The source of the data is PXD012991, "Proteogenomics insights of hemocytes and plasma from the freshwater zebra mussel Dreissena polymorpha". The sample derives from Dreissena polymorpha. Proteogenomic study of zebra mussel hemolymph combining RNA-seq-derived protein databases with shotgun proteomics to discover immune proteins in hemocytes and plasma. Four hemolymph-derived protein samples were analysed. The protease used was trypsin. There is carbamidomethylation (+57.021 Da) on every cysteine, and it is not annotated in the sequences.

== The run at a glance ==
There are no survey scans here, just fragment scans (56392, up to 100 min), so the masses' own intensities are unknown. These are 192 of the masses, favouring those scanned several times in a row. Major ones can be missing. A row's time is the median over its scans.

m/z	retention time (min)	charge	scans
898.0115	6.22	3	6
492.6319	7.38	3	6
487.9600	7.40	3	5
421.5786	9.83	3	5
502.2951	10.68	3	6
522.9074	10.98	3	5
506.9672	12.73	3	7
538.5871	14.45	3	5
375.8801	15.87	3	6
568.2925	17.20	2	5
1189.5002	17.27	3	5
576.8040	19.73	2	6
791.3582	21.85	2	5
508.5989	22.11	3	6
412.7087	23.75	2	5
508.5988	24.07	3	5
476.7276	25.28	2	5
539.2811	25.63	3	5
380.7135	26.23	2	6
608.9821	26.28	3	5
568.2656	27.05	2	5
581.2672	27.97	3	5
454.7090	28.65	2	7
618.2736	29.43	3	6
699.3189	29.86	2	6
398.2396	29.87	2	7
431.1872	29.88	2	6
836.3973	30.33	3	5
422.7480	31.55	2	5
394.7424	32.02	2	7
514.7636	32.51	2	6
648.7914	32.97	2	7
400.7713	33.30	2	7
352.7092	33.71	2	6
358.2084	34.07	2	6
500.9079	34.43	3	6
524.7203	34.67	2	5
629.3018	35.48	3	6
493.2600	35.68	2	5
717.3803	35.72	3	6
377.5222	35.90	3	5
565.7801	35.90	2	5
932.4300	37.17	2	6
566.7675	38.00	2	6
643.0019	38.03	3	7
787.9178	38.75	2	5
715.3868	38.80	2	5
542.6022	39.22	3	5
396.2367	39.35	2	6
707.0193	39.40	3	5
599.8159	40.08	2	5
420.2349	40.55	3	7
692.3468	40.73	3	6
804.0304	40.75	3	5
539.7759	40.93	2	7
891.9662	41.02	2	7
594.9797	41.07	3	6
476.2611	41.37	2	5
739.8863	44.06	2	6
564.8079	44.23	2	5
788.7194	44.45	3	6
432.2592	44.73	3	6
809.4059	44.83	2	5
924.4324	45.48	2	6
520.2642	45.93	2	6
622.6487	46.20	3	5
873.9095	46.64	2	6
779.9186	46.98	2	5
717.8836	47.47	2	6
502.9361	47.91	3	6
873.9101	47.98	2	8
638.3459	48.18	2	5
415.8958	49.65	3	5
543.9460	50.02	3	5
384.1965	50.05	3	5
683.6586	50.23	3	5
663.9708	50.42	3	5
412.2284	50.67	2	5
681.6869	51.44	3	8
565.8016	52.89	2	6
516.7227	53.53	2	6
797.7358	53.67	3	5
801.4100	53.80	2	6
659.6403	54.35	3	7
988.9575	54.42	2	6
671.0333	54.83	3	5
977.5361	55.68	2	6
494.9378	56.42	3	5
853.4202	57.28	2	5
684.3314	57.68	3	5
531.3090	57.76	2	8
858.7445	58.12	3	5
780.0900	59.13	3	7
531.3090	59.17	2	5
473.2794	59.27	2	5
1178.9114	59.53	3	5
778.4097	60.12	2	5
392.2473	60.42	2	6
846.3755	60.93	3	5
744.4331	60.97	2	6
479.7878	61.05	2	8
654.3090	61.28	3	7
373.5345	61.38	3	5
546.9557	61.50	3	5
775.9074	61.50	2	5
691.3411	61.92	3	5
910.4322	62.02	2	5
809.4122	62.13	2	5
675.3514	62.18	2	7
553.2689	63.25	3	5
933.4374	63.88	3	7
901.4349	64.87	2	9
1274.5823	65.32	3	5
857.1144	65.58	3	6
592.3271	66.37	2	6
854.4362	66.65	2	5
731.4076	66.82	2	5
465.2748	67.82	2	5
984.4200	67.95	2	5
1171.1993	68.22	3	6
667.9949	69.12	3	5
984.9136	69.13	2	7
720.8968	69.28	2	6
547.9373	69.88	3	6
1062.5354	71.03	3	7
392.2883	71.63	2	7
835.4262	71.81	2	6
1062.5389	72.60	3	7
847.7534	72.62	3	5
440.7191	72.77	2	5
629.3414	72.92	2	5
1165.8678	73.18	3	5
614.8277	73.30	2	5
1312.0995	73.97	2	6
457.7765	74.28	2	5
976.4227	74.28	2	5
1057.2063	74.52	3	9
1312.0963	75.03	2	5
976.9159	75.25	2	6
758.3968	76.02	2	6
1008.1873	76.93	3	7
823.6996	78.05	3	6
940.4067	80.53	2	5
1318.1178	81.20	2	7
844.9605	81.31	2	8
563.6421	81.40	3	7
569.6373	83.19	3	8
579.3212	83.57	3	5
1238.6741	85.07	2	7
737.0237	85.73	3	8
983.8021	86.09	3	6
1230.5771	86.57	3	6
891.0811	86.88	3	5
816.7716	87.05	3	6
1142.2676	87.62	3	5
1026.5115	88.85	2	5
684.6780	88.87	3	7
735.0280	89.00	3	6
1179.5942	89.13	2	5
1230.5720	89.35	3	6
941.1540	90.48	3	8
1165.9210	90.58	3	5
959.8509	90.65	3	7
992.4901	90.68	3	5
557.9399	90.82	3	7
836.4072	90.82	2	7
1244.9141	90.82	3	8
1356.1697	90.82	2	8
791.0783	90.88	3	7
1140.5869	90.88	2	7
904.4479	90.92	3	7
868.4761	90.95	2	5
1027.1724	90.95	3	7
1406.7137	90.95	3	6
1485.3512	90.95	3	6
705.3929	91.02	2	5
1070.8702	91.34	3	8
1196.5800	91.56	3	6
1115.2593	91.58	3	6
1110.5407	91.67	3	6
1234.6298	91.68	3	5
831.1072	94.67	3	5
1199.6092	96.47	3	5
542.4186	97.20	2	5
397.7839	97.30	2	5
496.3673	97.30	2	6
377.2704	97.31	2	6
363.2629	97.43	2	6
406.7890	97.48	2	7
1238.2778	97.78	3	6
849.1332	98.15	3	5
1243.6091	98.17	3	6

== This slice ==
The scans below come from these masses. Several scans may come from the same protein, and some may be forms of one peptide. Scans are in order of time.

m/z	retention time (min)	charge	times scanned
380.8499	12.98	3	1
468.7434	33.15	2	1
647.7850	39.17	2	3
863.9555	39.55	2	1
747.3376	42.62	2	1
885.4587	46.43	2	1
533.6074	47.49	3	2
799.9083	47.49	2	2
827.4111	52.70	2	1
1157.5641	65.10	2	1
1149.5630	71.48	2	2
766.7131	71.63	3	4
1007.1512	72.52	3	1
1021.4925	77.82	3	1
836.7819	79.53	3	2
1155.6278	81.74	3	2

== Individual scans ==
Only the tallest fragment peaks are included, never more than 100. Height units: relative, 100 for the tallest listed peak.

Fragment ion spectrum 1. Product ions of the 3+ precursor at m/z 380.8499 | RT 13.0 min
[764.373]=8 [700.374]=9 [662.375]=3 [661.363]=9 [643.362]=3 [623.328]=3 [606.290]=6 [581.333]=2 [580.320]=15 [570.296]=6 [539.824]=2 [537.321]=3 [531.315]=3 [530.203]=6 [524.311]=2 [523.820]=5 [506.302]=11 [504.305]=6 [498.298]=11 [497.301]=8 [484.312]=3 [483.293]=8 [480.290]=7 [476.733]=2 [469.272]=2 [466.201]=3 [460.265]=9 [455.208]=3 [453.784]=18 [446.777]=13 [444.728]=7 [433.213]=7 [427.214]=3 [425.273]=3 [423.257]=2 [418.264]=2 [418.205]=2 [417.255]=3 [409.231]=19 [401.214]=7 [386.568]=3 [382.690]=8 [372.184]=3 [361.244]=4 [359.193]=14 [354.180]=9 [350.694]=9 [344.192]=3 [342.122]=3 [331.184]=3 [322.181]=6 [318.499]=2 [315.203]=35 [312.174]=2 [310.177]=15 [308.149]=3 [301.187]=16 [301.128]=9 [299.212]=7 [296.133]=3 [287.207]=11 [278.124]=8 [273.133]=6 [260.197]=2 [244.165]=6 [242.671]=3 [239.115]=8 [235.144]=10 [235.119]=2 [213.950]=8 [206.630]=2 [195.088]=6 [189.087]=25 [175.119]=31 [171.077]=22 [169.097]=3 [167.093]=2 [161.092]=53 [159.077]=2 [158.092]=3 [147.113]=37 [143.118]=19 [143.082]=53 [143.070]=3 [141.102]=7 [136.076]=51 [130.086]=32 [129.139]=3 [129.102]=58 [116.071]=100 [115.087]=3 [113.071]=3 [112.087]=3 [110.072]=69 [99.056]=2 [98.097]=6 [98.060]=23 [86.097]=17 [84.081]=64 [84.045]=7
Peptide: STSTGHM(+15.99)IYK
Probability: 99%
Source protein: Elongation factor 1-alpha (DPMN_070061, A0A9D3Z4Q3)
Matched peaks: 147.113 is y1 | 310.177 is y2 | 423.257 is y3 | 570.296 is y4 | 354.180 is y5++ | 764.373 is y6 | 382.690 is y6++ | 433.213 is y7++ | 476.733 is y8++ | 189.087 is b2 | 129.102 is y1-H2O | 130.086 is y1-NH3 | 322.181 is y5-CH4SO++ | 700.374 is y6-CH4SO | 350.694 is y6-CH4SO++ | 401.214 is y7-CH4SO++ | 444.728 is y8-CH4SO++ | 171.077 is b2-H2O | 161.092 is a2 | 278.124 is internal TGH-H2O | 296.133 is internal TGH | 342.122 is internal GHM(+15.99) | 455.208 is internal GHM(+15.99)I | 84.081 is immonium K-NH3 | 86.097 is immonium L/I | 110.072 is immonium H | 136.076 is immonium Y

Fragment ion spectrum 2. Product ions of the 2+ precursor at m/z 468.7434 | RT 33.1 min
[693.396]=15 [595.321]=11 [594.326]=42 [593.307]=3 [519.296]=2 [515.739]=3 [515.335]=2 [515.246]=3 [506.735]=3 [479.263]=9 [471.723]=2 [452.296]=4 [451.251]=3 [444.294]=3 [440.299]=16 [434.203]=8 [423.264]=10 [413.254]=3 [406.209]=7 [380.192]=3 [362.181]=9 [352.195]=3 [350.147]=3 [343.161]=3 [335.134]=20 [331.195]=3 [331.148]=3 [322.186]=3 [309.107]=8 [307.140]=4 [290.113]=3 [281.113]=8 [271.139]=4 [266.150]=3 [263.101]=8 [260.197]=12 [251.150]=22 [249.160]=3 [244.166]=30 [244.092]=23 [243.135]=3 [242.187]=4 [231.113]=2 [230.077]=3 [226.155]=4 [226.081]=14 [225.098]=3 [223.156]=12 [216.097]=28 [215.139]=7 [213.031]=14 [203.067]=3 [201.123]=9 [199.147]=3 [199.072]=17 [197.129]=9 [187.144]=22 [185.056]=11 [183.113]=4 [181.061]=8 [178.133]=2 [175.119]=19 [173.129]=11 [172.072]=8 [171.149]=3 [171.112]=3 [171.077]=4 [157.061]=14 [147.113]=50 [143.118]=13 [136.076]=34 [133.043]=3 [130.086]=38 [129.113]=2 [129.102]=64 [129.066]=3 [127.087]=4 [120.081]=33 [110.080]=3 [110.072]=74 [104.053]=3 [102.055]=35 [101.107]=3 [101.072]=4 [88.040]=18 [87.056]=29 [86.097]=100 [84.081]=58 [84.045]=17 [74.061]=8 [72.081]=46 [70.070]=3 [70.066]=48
Peptide: NEVGNYIK
Probability: 95%
Source protein: Elongation factor 1-alpha (DPMN_070061, A0A9D3Z4Q3)
Matched peaks: 147.113 is y1 | 260.197 is y2 | 423.264 is y3 | 594.326 is y5 | 693.396 is y6 | 244.092 is b2 | 343.161 is b3 | 129.102 is y1-H2O | 130.086 is y1-NH3 | 242.187 is y2-H2O | 519.296 is y4-H2O | 226.081 is b2-H2O | 87.056 is a1 | 216.097 is a2 | 271.139 is internal VGN | 335.134 is internal GNY | 434.203 is internal VGNY | 72.081 is immonium V | 84.045 is immonium E-H2O | 84.081 is immonium K-NH3 | 86.097 is immonium L/I | 101.107 is immonium K | 102.055 is immonium E | 136.076 is immonium Y

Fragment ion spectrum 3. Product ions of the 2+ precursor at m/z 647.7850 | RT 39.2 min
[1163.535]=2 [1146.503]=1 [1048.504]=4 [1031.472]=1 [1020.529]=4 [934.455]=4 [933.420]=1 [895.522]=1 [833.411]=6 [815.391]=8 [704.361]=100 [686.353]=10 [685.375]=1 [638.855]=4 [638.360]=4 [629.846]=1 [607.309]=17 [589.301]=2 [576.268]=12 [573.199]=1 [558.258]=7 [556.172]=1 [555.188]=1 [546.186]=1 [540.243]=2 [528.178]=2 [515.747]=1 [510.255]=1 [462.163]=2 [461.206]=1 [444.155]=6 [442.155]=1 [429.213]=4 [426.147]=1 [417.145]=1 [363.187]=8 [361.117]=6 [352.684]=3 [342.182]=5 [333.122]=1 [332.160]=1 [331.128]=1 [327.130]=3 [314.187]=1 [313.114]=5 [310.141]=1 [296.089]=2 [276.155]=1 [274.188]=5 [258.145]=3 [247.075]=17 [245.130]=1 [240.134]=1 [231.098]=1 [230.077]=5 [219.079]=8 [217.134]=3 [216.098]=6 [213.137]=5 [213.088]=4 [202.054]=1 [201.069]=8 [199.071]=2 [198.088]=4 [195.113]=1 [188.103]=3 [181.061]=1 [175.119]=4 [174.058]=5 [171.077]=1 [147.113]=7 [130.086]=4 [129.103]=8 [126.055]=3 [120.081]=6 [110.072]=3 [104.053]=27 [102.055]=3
Peptide: MDNTEPPFSEK
Probability: 99%
Source protein: Elongation factor 1-alpha (DPMN_070061, A0A9D3Z4Q3)
Matched peaks: 147.113 is y1 | 276.155 is y2 | 363.187 is y3 | 510.255 is y4 | 607.309 is y5 | 704.361 is y6 | 352.684 is y6++ | 833.411 is y7 | 934.455 is y8 | 1048.504 is y9 | 247.075 is b2 | 361.117 is b3 | 462.163 is b4 | 129.103 is y1-H2O | 130.086 is y1-NH3 | 258.145 is y2-H2O | 589.301 is y5-H2O | 686.353 is y6-H2O | 815.391 is y7-H2O | 1031.472 is y9-NH3 | 515.747 is y9-H2O++ | 1146.503 is y10-NH3 | 444.155 is b4-H2O | 573.199 is b5-H2O | 219.079 is a2 | 333.122 is a3 | 188.103 is internal NT-CO | 195.113 is internal PP | 198.088 is internal NT-H2O | 213.088 is internal TE-H2O | 216.098 is internal NT | 217.134 is internal PF-CO | 230.077 is internal DN | 231.098 is internal TE | 245.130 is internal PF | 313.114 is internal DNT-H2O | 331.128 is internal DNT | 332.160 is internal PFS | 342.182 is internal PPF | 429.213 is internal PPFS | 461.206 is internal PFSE | 558.258 is internal PPFSE | 102.055 is immonium E | 104.053 is immonium M | 120.081 is immonium F

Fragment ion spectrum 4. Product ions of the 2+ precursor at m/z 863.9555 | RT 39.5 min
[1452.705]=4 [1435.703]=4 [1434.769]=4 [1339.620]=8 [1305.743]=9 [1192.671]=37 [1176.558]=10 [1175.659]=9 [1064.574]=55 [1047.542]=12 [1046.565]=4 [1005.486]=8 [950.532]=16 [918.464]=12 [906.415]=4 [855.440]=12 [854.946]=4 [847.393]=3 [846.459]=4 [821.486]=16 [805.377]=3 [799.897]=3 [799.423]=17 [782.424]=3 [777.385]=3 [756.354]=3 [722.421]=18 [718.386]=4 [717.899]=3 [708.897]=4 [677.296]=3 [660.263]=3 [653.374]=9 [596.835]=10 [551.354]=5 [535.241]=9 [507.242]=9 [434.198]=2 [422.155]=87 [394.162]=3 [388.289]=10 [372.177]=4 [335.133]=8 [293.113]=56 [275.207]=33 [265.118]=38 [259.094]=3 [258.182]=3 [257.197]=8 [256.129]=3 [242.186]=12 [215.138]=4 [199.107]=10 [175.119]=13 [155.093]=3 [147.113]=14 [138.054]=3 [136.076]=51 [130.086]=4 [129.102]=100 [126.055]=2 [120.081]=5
Peptide: YEEIKNEVGNYIKK
Probability: 99%
Source protein: Elongation factor 1-alpha (DPMN_070061, A0A9D3Z4Q3)
Matched peaks: 147.113 is y1 | 275.207 is y2 | 388.289 is y3 | 551.354 is y4 | 722.421 is y6 | 821.486 is y7 | 950.532 is y8 | 1064.574 is y9 | 1192.671 is y10 | 596.835 is y10++ | 1305.743 is y11 | 653.374 is y11++ | 1434.769 is y12 | 717.899 is y12++ | 782.424 is y13++ | 293.113 is b2 | 422.155 is b3 | 535.241 is b4 | 777.385 is b6 | 906.415 is b7 | 1005.486 is b8 | 1176.558 is b10 | 1339.620 is b11 | 1452.705 is b12 | 129.102 is y1-H2O | 130.086 is y1-NH3 | 257.197 is y2-H2O | 258.182 is y2-NH3 | 1046.565 is y9-H2O | 1047.542 is y9-NH3 | 1175.659 is y10-NH3 | 708.897 is y12-H2O++ | 265.118 is a2 | 394.162 is a3 | 507.242 is a4 | 854.946 is precursor-H2O++ | 855.440 is precursor-NH3++ | 242.186 is internal IK | 259.094 is internal EE | 335.133 is internal GNY | 372.177 is internal EEI | 136.076 is immonium Y

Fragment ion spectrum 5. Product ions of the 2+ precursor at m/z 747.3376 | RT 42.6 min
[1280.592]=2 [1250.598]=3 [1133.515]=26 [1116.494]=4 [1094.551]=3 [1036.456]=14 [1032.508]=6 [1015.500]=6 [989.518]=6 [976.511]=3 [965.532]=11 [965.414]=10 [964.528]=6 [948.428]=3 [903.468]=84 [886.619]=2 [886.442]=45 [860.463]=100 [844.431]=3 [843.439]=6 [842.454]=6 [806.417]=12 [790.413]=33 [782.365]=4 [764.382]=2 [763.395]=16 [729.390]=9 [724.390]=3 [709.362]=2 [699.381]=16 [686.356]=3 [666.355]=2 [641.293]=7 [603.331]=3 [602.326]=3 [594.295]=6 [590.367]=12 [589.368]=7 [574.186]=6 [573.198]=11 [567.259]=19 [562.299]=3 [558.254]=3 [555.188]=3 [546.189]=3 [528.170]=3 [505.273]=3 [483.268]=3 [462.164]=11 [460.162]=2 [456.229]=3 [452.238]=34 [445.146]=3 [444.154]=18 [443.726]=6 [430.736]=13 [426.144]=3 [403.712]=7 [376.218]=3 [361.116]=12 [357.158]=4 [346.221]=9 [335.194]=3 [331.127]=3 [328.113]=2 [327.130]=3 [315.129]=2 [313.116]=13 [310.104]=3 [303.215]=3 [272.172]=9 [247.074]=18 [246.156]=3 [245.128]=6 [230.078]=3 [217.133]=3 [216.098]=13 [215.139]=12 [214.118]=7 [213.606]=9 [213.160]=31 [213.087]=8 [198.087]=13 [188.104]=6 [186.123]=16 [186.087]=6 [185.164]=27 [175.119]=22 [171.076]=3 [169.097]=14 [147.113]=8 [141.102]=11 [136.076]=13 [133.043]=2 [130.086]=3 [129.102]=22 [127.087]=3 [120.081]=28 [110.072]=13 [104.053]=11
Against scan 3, this peptide measures about 199.11 Da heavier. The peaks in common include that scan's b2, b3 and b4. Shifted by that mass: scan 3's y1 to 346.221 (y2 here), y3 to 562.299 (y4 here), y4 to 709.362 (y5 here), y5 to 806.417 (y6 here), y6 to 903.468 (y7 here).
Peptide: MDNTEPPFSEK(+43.01)R
Probability: 90%
Source protein: Elongation factor 1-alpha (DPMN_070061, A0A9D3Z4Q3)
Matched peaks: 175.119 is y1 | 346.221 is y2 | 562.299 is y4 | 709.362 is y5 | 806.417 is y6 | 403.712 is y6++ | 903.468 is y7 | 452.238 is y7++ | 1032.508 is y8 | 247.074 is b2 | 361.116 is b3 | 462.164 is b4 | 886.442 is y7-NH3 | 443.726 is y7-NH3++ | 444.154 is b4-H2O | 573.198 is b5-H2O | 574.186 is b5-NH3 | 313.116 is internal DNT-H2O | 331.127 is internal DNT | 558.254 is internal PPFSE | 104.053 is immonium M | 120.081 is immonium F

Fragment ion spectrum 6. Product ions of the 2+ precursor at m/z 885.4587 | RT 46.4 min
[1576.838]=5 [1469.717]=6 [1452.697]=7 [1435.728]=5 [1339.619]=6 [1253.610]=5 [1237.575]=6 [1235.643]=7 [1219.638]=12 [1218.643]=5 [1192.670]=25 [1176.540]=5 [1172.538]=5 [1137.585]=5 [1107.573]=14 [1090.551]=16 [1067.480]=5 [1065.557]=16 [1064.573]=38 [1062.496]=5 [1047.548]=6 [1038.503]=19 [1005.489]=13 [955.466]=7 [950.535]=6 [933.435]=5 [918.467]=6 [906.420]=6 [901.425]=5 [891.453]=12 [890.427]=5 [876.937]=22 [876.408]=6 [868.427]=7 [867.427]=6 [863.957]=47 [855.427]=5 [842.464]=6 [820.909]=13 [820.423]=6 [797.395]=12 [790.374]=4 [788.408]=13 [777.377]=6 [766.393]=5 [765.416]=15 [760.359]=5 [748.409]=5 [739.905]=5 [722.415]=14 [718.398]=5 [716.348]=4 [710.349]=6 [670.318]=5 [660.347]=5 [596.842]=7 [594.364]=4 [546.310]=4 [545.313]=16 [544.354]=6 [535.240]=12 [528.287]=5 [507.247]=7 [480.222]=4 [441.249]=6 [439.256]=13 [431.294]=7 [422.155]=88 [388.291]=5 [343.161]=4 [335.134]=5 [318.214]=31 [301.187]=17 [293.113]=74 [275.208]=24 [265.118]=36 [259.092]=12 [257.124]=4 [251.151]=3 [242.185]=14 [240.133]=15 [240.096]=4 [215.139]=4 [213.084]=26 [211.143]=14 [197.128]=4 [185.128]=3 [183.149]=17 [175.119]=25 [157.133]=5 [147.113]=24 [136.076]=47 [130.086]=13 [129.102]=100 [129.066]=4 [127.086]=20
Compared with scan 4, the neutral mass is about 43.01 Da heavier. Shared peaks include scan 4's b4, b6, b7, b8, b10, b11, b12 and y1. Moved by the same mass: that scan's y2 to 318.214, y3 to 431.294, y4 to 594.364, y6 to 765.416, y9 to 1107.573.
Peptide: YEEIKNEVGNYIK(+43.01)K
Probability: 90%
Source protein: Elongation factor 1-alpha (DPMN_070061, A0A9D3Z4Q3)
Matched peaks: 147.113 is y1 | 318.214 is y2 | 431.294 is y3 | 594.364 is y4 | 765.416 is y6 | 1107.573 is y9 | 293.113 is b2 | 422.155 is b3 | 535.240 is b4 | 777.377 is b6 | 906.420 is b7 | 1005.489 is b8 | 1062.496 is b9 | 1176.540 is b10 | 1339.619 is b11 | 670.318 is b11++ | 1452.697 is b12 | 129.102 is y1-H2O | 130.086 is y1-NH3 | 301.187 is y2-NH3 | 748.409 is y6-NH3 | 1090.551 is y9-NH3 | 1218.643 is y10-NH3 | 760.359 is b6-NH3 | 265.118 is a2 | 507.247 is a4 | 876.937 is precursor-NH3++ | 335.134 is internal GNY | 343.161 is internal NEV | 136.076 is immonium Y

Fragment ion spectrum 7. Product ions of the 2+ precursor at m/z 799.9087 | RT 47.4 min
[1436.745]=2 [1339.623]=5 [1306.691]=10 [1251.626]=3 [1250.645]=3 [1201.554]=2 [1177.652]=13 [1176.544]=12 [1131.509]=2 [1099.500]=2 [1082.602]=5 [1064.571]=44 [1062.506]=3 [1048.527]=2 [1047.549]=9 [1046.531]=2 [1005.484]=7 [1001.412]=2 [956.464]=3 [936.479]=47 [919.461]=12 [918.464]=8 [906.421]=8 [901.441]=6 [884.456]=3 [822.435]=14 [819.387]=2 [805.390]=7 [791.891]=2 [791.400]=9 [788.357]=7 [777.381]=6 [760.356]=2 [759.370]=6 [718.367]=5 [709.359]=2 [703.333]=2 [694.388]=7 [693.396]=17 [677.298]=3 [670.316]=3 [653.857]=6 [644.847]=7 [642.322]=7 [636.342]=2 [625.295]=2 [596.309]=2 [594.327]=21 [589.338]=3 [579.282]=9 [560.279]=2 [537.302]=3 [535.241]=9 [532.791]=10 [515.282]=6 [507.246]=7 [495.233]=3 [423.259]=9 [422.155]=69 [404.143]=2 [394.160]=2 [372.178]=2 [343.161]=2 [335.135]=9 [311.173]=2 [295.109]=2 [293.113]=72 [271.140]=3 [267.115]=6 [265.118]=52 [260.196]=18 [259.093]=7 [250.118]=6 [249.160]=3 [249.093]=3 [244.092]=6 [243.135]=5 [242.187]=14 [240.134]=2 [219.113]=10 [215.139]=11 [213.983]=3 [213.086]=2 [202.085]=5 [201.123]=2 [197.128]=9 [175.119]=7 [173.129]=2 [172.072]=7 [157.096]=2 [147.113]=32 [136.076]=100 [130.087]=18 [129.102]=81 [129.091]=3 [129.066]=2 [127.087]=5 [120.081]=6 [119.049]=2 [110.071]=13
Relative to scan 4, this peptide measures about 128.09 Da lighter. Shared peaks include that scan's b3, b4, b6, b7, b8, b10, b11 and y1. Moved by the same mass: scan 4's y3 to 260.196 (y2 here), y4 to 423.259 (y3 here), y6 to 594.327 (y5 here), y7 to 693.396 (y6 here), y8 to 822.435 (y7 here).
Peptide: YEEIKNEVGNYIK
Probability: 99%
Source protein: Elongation factor 1-alpha (DPMN_070061, A0A9D3Z4Q3)
Matched peaks: 147.113 is y1 | 260.196 is y2 | 423.259 is y3 | 537.302 is y4 | 594.327 is y5 | 693.396 is y6 | 822.435 is y7 | 936.479 is y8 | 1064.571 is y9 | 532.791 is y9++ | 1177.652 is y10 | 589.338 is y10++ | 1306.691 is y11 | 653.857 is y11++ | 718.367 is y12++ | 293.113 is b2 | 422.155 is b3 | 535.241 is b4 | 777.381 is b6 | 906.421 is b7 | 1005.484 is b8 | 1062.506 is b9 | 1176.544 is b10 | 1339.623 is b11 | 670.316 is b11++ | 129.102 is y1-H2O | 130.087 is y1-NH3 | 242.187 is y2-H2O | 918.464 is y8-H2O | 919.461 is y8-NH3 | 1047.549 is y9-NH3 | 644.847 is y11-H2O++ | 709.359 is y12-H2O++ | 404.143 is b3-H2O | 759.370 is b6-H2O | 760.356 is b6-NH3 | 265.118 is a2 | 394.160 is a3 | 507.246 is a4 | 791.400 is precursor-NH3++ | 157.096 is internal VG | 172.072 is internal GN | 215.139 is internal EI-CO | 243.135 is internal EI | 244.092 is internal NE | 259.093 is internal EE | 271.140 is internal VGN | 335.135 is internal GNY | 343.161 is internal NEV | 372.178 is internal EEI | 136.076 is immonium Y

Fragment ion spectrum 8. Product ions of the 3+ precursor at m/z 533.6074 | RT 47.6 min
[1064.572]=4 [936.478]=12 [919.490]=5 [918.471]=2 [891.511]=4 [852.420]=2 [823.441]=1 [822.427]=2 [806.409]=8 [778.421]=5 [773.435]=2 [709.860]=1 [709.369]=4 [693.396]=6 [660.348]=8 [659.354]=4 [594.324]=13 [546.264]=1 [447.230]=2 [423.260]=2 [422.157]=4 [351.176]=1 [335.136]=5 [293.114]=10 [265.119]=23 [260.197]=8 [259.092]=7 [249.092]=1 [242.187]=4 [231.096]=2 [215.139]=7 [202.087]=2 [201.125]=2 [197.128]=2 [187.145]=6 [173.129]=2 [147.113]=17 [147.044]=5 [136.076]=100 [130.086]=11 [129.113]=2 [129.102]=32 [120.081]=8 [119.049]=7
Same neutral mass as scan 7, at another charge and at about the same time. The peaks in common include scan 7's y1, y2, y3, y5, y6, y7, y8 and y9.
Peptide: YEEIKNEVGNYIK
Probability: 99%
Source protein: Elongation factor 1-alpha (DPMN_070061, A0A9D3Z4Q3)
Matched peaks: 147.113 is y1 | 260.197 is y2 | 423.260 is y3 | 594.324 is y5 | 693.396 is y6 | 822.427 is y7 | 936.478 is y8 | 1064.572 is y9 | 293.114 is b2 | 422.157 is b3 | 129.102 is y1-H2O | 130.086 is y1-NH3 | 242.187 is y2-H2O | 918.471 is y8-H2O | 709.369 is y12-H2O++ | 709.860 is y12-NH3++ | 265.119 is a2 | 231.096 is internal EE-CO | 259.092 is internal EE | 335.136 is internal GNY | 136.076 is immonium Y

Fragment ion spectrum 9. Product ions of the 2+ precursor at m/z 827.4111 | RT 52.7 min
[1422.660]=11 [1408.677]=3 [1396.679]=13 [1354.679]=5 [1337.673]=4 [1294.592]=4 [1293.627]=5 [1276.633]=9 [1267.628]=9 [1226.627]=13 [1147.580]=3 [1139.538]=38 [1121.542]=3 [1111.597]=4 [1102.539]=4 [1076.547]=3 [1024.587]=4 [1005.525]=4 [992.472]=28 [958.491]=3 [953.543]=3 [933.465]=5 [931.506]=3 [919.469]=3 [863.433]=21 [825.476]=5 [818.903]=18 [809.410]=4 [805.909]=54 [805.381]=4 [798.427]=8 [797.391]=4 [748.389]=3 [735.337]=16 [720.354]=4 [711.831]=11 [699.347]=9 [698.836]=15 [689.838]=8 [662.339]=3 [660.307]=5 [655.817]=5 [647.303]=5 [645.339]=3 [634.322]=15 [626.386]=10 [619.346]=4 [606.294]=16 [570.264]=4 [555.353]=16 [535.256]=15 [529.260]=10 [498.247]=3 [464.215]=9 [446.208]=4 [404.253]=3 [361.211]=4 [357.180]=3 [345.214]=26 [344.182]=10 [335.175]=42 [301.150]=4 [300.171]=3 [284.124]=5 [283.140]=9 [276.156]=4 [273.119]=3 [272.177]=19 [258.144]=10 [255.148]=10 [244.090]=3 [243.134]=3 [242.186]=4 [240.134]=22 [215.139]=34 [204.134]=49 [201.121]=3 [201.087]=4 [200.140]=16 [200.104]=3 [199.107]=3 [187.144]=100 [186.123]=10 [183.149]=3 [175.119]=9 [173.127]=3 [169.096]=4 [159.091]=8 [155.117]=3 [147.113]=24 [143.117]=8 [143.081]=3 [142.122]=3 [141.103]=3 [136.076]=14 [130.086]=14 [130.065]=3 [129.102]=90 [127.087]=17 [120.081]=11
Peptide: (+43.01)-TIEKFEKEAAEMGK
Probability: 60%
Other contenders: TIEK(+43.01)FEKEAAEMGK (25%)
Source protein: Elongation factor 1-alpha (DPMN_070061, A0A9D3Z4Q3)
Matched peaks, taking the likeliest candidate: 147.113 is y1 | 204.134 is y2 | 335.175 is y3 | 464.215 is y4 | 535.256 is y5 | 606.294 is y6 | 735.337 is y7 | 863.433 is y8 | 992.472 is y9 | 1139.538 is y10 | 570.264 is y10++ | 1267.628 is y11 | 634.322 is y11++ | 1396.679 is y12 | 698.836 is y12++ | 258.144 is b2 | 662.339 is b5 | 129.102 is y1-H2O | 130.086 is y1-NH3 | 186.123 is y2-H2O | 446.208 is y4-H2O | 1121.542 is y10-H2O | 689.838 is y12-H2O++ | 240.134 is b2-H2O | 498.247 is b4-NH3 | 1102.539 is b9-NH3 | 818.903 is precursor-NH3++ | 120.081 is immonium F

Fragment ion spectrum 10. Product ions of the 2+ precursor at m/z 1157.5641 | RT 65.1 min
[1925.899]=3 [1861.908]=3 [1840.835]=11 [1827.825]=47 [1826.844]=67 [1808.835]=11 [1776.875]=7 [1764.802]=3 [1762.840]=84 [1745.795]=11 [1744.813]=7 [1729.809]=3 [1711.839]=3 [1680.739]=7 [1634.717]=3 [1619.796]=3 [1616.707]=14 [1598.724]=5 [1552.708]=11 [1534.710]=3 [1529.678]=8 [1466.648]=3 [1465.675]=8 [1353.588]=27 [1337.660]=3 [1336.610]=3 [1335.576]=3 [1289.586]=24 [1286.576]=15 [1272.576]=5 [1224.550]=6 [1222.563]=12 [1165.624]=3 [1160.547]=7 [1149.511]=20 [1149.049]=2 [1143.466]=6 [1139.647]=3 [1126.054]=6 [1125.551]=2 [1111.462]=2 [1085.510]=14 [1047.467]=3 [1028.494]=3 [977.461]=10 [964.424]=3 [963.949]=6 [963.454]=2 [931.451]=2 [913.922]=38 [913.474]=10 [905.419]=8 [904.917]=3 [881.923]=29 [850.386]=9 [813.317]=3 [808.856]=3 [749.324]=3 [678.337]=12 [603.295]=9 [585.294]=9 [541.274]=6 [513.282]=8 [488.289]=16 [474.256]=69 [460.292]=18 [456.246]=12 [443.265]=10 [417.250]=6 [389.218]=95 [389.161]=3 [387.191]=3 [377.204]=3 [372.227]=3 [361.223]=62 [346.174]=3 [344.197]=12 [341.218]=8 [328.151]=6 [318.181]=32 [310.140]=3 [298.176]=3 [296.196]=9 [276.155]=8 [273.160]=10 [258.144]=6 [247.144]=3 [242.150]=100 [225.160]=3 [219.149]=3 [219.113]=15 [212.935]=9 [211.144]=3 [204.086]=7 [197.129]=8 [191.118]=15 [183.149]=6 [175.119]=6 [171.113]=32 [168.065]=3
Peptide: AVAFVPISGWHGDNM(+15.99)IEPTEK
Probability: 99%
Source protein: Elongation factor 1-alpha (DPMN_070061, A0A9D3Z4Q3)
Matched peaks: 276.155 is y2 | 377.204 is y3 | 474.256 is y4 | 603.295 is y5 | 977.461 is y8 | 1149.511 is y10 | 1286.576 is y11 | 1529.678 is y13 | 1616.707 is y14 | 808.856 is y14++ | 1729.809 is y15 | 1826.844 is y16 | 913.922 is y16++ | 1925.899 is y17 | 963.454 is y17++ | 171.113 is b2 | 242.150 is b3 | 389.218 is b4 | 488.289 is b5 | 1165.624 is b11 | 1337.660 is b13 | 1598.724 is b15 | 1711.839 is b16 | 1840.835 is b17 | 258.144 is y2-H2O | 456.246 is y4-H2O | 585.294 is y5-H2O | 1085.510 is y10-CH4SO | 1222.563 is y11-CH4SO | 1465.675 is y13-CH4SO | 1552.708 is y14-CH4SO | 1762.840 is y16-CH4SO | 1808.835 is y16-H2O | 881.923 is y16-CH4SO++ | 904.917 is y16-H2O++ | 905.419 is y16-NH3++ | 1861.908 is y17-CH4SO | 1028.494 is y18-NH3++ | 1776.875 is b17-CH4SO | 361.223 is a4 | 460.292 is a5 | 1149.049 is precursor-NH3++ | 183.149 is internal PI-CO | 191.118 is internal AF-CO | 197.129 is internal VP | 211.144 is internal PI | 219.113 is internal AF | 219.149 is internal FV-CO | 247.144 is internal FV | 298.176 is internal PIS | 310.140 is internal EPT-H2O | 318.181 is internal VAF | 328.151 is internal EPT | 344.197 is internal FVP | 417.250 is internal VAFV | 541.274 is internal PISGW | 678.337 is internal PISGWH

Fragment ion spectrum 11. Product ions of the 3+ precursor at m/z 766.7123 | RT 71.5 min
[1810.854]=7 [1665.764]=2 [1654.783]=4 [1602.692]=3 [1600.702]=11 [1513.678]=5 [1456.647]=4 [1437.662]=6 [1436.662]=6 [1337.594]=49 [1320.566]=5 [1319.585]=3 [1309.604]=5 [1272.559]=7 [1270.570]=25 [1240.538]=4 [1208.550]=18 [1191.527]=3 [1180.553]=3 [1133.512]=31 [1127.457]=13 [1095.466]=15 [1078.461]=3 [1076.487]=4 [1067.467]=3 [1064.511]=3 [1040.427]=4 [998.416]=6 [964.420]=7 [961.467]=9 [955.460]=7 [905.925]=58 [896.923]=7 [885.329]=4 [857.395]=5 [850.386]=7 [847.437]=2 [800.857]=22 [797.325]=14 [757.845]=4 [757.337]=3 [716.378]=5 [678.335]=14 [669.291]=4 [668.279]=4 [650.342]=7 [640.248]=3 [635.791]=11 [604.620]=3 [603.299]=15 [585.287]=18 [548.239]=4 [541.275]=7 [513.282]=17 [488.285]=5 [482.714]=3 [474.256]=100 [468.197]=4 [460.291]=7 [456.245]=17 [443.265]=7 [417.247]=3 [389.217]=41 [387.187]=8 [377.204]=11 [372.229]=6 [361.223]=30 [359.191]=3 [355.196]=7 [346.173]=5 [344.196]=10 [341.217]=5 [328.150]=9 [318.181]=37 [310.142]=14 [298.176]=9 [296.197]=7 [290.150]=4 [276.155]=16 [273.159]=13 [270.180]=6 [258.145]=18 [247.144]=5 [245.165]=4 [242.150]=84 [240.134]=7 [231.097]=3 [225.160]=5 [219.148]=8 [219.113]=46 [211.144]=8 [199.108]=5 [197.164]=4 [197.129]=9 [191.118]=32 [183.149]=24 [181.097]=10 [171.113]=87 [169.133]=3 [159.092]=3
Against scan 10, the neutral mass is about 16.00 Da lighter. The peaks in common include that scan's b2, b3, b4, b5, y2, y3, y4 and y5. Moved by the same mass: that scan's y8 to 961.467, y10 to 1133.512, y11 to 1270.570, y13 to 1513.678, y14 to 1600.702.
Peptide: AVAFVPISGWHGDNMIEPTEK
Probability: 99%
Source protein: Elongation factor 1-alpha (DPMN_070061, A0A9D3Z4Q3)
Matched peaks: 276.155 is y2 | 377.204 is y3 | 474.256 is y4 | 603.299 is y5 | 716.378 is y6 | 961.467 is y8 | 1076.487 is y9 | 1133.512 is y10 | 1270.570 is y11 | 635.791 is y11++ | 1456.647 is y12 | 1513.678 is y13 | 757.337 is y13++ | 1600.702 is y14 | 800.857 is y14++ | 857.395 is y15++ | 1810.854 is y16 | 905.925 is y16++ | 955.460 is y17++ | 1064.511 is y19++ | 171.113 is b2 | 242.150 is b3 | 389.217 is b4 | 488.285 is b5 | 258.145 is y2-H2O | 359.191 is y3-H2O | 456.245 is y4-H2O | 585.287 is y5-H2O | 896.923 is y16-H2O++ | 361.223 is a4 | 460.291 is a5 | 169.133 is internal VP-CO | 181.097 is internal PT-H2O | 183.149 is internal PI-CO | 191.118 is internal AF-CO | 197.129 is internal VP | 199.108 is internal PT | 211.144 is internal PI | 219.113 is internal AF | 219.148 is internal FV-CO | 231.097 is internal TE | 247.144 is internal FV | 298.176 is internal PIS | 310.142 is internal EPT-H2O | 318.181 is internal VAF | 328.150 is internal EPT | 344.196 is internal FVP | 355.196 is internal PISG | 417.247 is internal VAFV | 468.197 is internal SGWH | 541.275 is internal PISGW | 678.335 is internal PISGWH | 159.092 is immonium W | 757.845 is y13++ 13C

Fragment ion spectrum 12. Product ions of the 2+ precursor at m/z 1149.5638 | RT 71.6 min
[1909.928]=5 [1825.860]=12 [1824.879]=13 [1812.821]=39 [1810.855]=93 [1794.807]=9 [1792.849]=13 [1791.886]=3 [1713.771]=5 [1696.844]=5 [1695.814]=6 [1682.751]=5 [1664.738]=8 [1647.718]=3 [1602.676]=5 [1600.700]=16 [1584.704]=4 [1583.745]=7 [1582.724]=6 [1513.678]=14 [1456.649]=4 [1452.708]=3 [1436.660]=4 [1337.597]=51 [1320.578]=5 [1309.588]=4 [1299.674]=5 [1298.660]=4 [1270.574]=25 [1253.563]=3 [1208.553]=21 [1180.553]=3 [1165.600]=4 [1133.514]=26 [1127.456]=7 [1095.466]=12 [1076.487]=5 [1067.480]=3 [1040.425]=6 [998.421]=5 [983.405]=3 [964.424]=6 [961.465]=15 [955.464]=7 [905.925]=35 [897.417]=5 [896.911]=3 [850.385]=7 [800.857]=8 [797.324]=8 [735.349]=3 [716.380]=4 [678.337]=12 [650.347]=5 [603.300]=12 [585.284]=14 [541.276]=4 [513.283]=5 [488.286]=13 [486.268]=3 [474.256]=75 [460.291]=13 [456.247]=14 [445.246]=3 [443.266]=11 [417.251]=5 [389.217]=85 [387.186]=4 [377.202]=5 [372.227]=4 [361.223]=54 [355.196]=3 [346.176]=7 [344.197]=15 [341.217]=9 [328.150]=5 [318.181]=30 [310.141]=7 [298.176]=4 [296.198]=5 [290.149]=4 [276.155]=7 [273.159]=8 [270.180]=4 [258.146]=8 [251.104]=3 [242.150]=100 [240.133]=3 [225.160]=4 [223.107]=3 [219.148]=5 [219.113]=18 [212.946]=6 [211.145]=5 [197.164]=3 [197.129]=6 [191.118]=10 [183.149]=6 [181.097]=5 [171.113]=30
Same neutral mass as scan 11, at another charge and at about the same time. The peaks in common include scan 11's y11, y12, y13, y14, y14++, y16, y16++ and y17++.
Peptide: AVAFVPISGWHGDNMIEPTEK
Probability: 99%
Source protein: Elongation factor 1-alpha (DPMN_070061, A0A9D3Z4Q3)
Matched peaks: 276.155 is y2 | 377.202 is y3 | 474.256 is y4 | 603.300 is y5 | 716.380 is y6 | 961.465 is y8 | 1076.487 is y9 | 1133.514 is y10 | 1270.574 is y11 | 1456.649 is y12 | 1513.678 is y13 | 1600.700 is y14 | 800.857 is y14++ | 1713.771 is y15 | 1810.855 is y16 | 905.925 is y16++ | 1909.928 is y17 | 955.464 is y17++ | 171.113 is b2 | 242.150 is b3 | 389.217 is b4 | 488.286 is b5 | 1165.600 is b11 | 1582.724 is b15 | 1695.814 is b16 | 1824.879 is b17 | 258.146 is y2-H2O | 456.247 is y4-H2O | 585.284 is y5-H2O | 1253.563 is y11-NH3 | 1792.849 is y16-H2O | 896.911 is y16-H2O++ | 897.417 is y16-NH3++ | 361.223 is a4 | 460.291 is a5 | 183.149 is internal PI-CO | 191.118 is internal AF-CO | 197.129 is internal VP | 211.145 is internal PI | 219.113 is internal AF | 298.176 is internal PIS | 310.141 is internal EPT-H2O | 318.181 is internal VAF | 328.150 is internal EPT | 344.197 is internal FVP | 355.196 is internal PISG | 417.251 is internal VAFV | 541.276 is internal PISGW | 678.337 is internal PISGWH

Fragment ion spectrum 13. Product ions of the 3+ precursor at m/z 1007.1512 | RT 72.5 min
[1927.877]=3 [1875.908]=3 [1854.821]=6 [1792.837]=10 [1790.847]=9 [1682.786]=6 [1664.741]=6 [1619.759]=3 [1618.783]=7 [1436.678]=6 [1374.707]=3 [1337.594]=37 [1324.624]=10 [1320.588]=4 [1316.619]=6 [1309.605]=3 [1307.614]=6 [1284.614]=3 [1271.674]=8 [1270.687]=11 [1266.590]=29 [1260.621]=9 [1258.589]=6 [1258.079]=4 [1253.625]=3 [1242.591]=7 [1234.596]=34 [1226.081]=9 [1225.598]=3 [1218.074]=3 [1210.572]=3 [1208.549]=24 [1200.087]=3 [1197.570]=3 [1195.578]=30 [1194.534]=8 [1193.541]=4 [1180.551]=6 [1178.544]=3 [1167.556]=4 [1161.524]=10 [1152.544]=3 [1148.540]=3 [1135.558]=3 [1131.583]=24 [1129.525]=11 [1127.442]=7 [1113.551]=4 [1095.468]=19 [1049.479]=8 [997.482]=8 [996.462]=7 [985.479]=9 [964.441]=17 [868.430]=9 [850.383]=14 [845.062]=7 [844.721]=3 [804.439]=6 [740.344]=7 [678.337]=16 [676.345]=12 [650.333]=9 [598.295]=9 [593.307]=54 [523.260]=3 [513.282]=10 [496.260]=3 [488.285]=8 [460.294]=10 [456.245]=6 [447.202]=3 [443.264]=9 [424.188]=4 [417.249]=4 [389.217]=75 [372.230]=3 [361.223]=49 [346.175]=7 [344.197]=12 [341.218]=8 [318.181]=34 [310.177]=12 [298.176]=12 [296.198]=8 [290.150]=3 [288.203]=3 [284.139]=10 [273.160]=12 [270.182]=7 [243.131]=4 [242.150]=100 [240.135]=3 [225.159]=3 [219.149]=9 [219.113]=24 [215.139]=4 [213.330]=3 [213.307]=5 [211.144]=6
Relative to scan 10, the neutral mass is about 705.32 Da heavier. The peaks in common include scan 10's b3, b4 and b5. Shifted by that mass, divided by the ion's charge: scan 10's y8 to 1682.786 (y13 here), y10 to 1854.821 (y15 here), y14++ to 1161.524 (y19++ here), y16++ to 1266.590 (y21++ here).
Peptide: AVAFVPISGWHGDNMIEPTEKM(+15.99)PWYK
Probability: 99%
Source protein: Elongation factor 1-alpha (DPMN_070061, A0A9D3Z4Q3)
Matched peaks: 310.177 is y2 | 496.260 is y3 | 593.307 is y4 | 740.344 is y5 | 868.430 is y6 | 997.482 is y7 | 1195.578 is y9 | 598.295 is y9++ | 1324.624 is y10 | 1682.786 is y13 | 1854.821 is y15 | 996.462 is y16++ | 1161.524 is y19++ | 1218.074 is y20++ | 1266.590 is y21++ | 242.150 is b3 | 389.217 is b4 | 488.285 is b5 | 676.345 is y5-CH4SO | 804.439 is y6-CH4SO | 1131.583 is y9-CH4SO | 1178.544 is y9-NH3 | 1260.621 is y10-CH4SO | 1307.614 is y10-NH3 | 1790.847 is y15-CH4SO | 1129.525 is y19-CH4SO++ | 1234.596 is y21-CH4SO++ | 1258.079 is y21-NH3++ | 361.223 is a4 | 460.294 is a5 | 298.176 is internal PIS | 318.181 is internal VAF | 344.197 is internal FVP | 417.249 is internal VAFV | 447.202 is internal PWY | 456.245 is internal PTEK | 678.337 is internal PISGWH | 1258.589 is y21-NH3++ 13C

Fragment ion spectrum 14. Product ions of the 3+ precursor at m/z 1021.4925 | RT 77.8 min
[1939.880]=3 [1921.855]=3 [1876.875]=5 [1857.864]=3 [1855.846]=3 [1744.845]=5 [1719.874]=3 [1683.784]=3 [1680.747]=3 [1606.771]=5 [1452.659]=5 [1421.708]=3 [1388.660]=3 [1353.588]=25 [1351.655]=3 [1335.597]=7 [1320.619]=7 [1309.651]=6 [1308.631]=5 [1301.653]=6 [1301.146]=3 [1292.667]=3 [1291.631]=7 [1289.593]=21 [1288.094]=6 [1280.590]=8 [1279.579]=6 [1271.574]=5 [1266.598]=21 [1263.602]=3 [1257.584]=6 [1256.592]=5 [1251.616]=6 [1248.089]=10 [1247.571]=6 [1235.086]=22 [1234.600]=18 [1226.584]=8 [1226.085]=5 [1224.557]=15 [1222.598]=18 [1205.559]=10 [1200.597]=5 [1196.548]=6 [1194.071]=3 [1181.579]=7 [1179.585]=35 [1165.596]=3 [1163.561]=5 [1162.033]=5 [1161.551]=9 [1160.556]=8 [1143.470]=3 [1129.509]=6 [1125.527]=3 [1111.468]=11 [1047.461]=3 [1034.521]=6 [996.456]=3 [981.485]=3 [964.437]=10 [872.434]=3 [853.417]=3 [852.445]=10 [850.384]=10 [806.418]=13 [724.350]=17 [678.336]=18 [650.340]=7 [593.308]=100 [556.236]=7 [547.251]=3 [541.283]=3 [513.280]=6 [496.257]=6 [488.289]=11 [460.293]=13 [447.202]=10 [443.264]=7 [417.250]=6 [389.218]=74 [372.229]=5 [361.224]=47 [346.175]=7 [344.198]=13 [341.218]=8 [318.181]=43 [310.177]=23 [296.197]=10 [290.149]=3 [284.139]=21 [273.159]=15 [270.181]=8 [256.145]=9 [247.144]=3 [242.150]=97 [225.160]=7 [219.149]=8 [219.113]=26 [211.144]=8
Peptide: no peptide assigned

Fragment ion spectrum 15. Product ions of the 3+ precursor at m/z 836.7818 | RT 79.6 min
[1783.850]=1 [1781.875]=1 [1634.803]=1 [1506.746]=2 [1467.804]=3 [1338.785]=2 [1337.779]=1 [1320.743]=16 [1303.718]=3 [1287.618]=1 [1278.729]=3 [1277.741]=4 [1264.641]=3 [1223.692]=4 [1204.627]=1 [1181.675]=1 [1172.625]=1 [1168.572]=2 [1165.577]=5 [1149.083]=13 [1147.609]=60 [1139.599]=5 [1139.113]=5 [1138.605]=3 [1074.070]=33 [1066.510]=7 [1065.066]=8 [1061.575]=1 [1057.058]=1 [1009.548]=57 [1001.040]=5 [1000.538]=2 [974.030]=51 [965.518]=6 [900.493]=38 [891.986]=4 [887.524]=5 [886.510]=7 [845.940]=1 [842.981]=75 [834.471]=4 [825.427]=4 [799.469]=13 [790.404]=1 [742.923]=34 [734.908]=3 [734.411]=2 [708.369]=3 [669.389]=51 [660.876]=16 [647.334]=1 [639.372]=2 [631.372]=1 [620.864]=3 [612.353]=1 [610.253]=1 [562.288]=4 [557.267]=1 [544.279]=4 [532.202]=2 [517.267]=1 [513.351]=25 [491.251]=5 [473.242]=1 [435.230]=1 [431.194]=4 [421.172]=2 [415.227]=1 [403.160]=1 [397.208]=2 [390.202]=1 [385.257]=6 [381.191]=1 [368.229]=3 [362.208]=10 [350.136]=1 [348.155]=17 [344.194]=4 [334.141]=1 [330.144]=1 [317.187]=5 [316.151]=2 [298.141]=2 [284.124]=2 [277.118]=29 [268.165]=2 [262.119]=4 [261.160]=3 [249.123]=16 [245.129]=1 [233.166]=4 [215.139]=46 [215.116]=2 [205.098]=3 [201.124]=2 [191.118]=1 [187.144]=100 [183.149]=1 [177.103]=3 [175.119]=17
Peptide: TLFEAFDSIFPPTRPFEKPLR
Probability: 99%
Source protein: Elongation factor 1-alpha (DPMN_070061, A0A9D3Z4Q3)
Matched peaks: 175.119 is y1 | 385.257 is y3 | 513.351 is y4 | 886.510 is y7 | 620.864 is y10++ | 1337.779 is y11 | 669.389 is y11++ | 742.923 is y12++ | 799.469 is y13++ | 842.981 is y14++ | 900.493 is y15++ | 974.030 is y16++ | 1009.548 is y17++ | 1074.070 is y18++ | 1147.609 is y19++ | 215.139 is b2 | 362.208 is b3 | 491.251 is b4 | 562.288 is b5 | 368.229 is y3-NH3 | 1223.692 is y10-NH3 | 612.353 is y10-NH3++ | 1320.743 is y11-NH3 | 660.876 is y11-NH3++ | 1467.804 is y12-NH3 | 734.411 is y12-NH3++ | 834.471 is y14-NH3++ | 891.986 is y15-NH3++ | 965.518 is y16-NH3++ | 1000.538 is y17-H2O++ | 1001.040 is y17-NH3++ | 1065.066 is y18-H2O++ | 1138.605 is y19-H2O++ | 344.194 is b3-H2O | 473.242 is b4-H2O | 544.279 is b5-H2O | 187.144 is a2 | 201.124 is internal SI | 233.166 is internal LF-CO | 245.129 is internal FP | 249.123 is internal FE-CO | 261.160 is internal LF | 277.118 is internal FE | 298.141 is internal DSI-H2O | 316.151 is internal DSI | 330.144 is internal FEA-H2O | 334.141 is internal AFD | 348.155 is internal FEA | 350.136 is internal FDS | 390.202 is internal LFE | 421.172 is internal AFDS | 1139.113 is y19-H2O++ 13C | 1338.785 is y11 13C
Looks chimeric with: GFGFVVFENAESLEK, charge 2, m/z 836.91; its peaks: 205.098 is b2 | 262.119 is b3 | 1066.510 is y9 | 1165.577 is y10 | 1264.641 is y11

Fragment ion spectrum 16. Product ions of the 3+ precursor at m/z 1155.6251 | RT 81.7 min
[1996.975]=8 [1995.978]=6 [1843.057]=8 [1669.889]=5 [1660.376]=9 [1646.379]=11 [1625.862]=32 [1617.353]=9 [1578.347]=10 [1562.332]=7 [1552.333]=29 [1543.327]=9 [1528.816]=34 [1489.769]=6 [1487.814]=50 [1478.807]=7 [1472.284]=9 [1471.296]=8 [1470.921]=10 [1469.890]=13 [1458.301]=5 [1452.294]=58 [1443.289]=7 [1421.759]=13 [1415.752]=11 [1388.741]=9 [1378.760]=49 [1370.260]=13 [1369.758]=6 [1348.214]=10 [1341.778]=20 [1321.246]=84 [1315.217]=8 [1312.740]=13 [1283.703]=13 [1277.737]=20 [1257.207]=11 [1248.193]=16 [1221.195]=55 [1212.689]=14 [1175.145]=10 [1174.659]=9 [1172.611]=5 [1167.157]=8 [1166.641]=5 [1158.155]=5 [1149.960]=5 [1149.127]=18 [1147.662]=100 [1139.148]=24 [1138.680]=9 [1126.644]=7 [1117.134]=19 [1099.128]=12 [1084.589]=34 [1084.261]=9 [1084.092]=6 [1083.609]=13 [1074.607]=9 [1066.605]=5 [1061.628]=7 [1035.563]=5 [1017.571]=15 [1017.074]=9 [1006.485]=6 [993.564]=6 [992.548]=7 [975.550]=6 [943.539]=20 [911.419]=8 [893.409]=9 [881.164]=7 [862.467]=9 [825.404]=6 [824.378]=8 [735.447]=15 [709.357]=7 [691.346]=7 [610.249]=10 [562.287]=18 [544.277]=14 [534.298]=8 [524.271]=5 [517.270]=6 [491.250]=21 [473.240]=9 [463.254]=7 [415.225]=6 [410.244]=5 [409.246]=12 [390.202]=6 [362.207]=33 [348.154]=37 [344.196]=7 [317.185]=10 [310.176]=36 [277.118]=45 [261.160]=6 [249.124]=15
Against scan 15, this peptide measures about 956.53 Da heavier. Shared peaks include that scan's b3, b4 and b5. Moved by the same mass, divided by the ion's charge: scan 15's y3 to 1341.778 (y11 here), y4 to 1469.890 (y12 here), y7 to 1843.057 (y15 here), y10++ to 1099.128 (y18++ here), y11++ to 1147.662 (y19++ here).
Peptide: TLFEAFDSIFPPTRPFEKPLRLPLQDVYK
Probability: 99%
Source protein: Elongation factor 1-alpha (DPMN_070061, A0A9D3Z4Q3)
Matched peaks: 310.176 is y2 | 409.246 is y3 | 524.271 is y4 | 862.467 is y7 | 975.550 is y8 | 1341.778 is y11 | 1469.890 is y12 | 735.447 is y12++ | 1843.057 is y15 | 1099.128 is y18++ | 1147.662 is y19++ | 1221.195 is y20++ | 1277.737 is y21++ | 1321.246 is y22++ | 1378.760 is y23++ | 1452.294 is y24++ | 1487.814 is y25++ | 1552.333 is y26++ | 1625.862 is y27++ | 362.207 is b3 | 491.250 is b4 | 562.287 is b5 | 709.357 is b6 | 824.378 is b7 | 911.419 is b8 | 1995.978 is b17 | 1471.296 is b25++ | 1528.816 is b26++ | 1578.347 is b27++ | 1139.148 is y19-NH3++ | 1312.740 is y22-NH3++ | 1369.758 is y23-H2O++ | 1370.260 is y23-NH3++ | 1443.289 is y24-H2O++ | 1478.807 is y25-H2O++ | 1543.327 is y26-H2O++ | 1617.353 is y27-NH3++ | 344.196 is b3-H2O | 473.240 is b4-H2O | 544.277 is b5-H2O | 691.346 is b6-H2O | 893.409 is b8-H2O | 1006.485 is b9-H2O | 463.254 is a4 | 1149.960 is precursor-NH3+++ | 249.124 is internal FE-CO | 261.160 is internal LF | 277.118 is internal FE | 348.154 is internal FEA | 390.202 is internal LFE | 1996.975 is b17 13C

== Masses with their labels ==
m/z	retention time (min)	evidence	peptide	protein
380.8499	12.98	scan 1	STSTGHM(+15.99)IYK	Elongation factor 1-alpha (A0A9D3Z4Q3)
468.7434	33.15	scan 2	NEVGNYIK	Elongation factor 1-alpha (A0A9D3Z4Q3)
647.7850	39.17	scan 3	MDNTEPPFSEK	Elongation factor 1-alpha (A0A9D3Z4Q3)
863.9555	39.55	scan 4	YEEIKNEVGNYIKK	Elongation factor 1-alpha (A0A9D3Z4Q3)
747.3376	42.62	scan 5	MDNTEPPFSEK(+43.01)R	Elongation factor 1-alpha (A0A9D3Z4Q3)
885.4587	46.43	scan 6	YEEIKNEVGNYIK(+43.01)K	Elongation factor 1-alpha (A0A9D3Z4Q3)
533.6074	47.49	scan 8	YEEIKNEVGNYIK	Elongation factor 1-alpha (A0A9D3Z4Q3)
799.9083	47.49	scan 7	YEEIKNEVGNYIK	Elongation factor 1-alpha (A0A9D3Z4Q3)
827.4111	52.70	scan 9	(+43.01)-TIEKFEKEAAEMGK (site uncertain)	Elongation factor 1-alpha (A0A9D3Z4Q3)
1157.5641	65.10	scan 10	AVAFVPISGWHGDNM(+15.99)IEPTEK	Elongation factor 1-alpha (A0A9D3Z4Q3)
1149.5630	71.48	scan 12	AVAFVPISGWHGDNMIEPTEK	Elongation factor 1-alpha (A0A9D3Z4Q3)
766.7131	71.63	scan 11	AVAFVPISGWHGDNMIEPTEK	Elongation factor 1-alpha (A0A9D3Z4Q3)
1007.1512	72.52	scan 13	AVAFVPISGWHGDNMIEPTEKM(+15.99)PWYK	Elongation factor 1-alpha (A0A9D3Z4Q3)
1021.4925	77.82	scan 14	unknown	-
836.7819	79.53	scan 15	TLFEAFDSIFPPTRPFEKPLR	Elongation factor 1-alpha (A0A9D3Z4Q3)
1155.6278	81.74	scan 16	TLFEAFDSIFPPTRPFEKPLRLPLQDVYK	Elongation factor 1-alpha (A0A9D3Z4Q3)

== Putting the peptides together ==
- Scans 1, 2, 3, 4, 5, 6, 7, 8, 9, 10, 11, 12, 13, 15 and 16: 11 peptides of Elongation factor 1-alpha (DPMN_070061, A0A9D3Z4Q3). These scans cover residues 21-30, 38-51, 155-180, 187-212 and 227-255 of its 459 residues.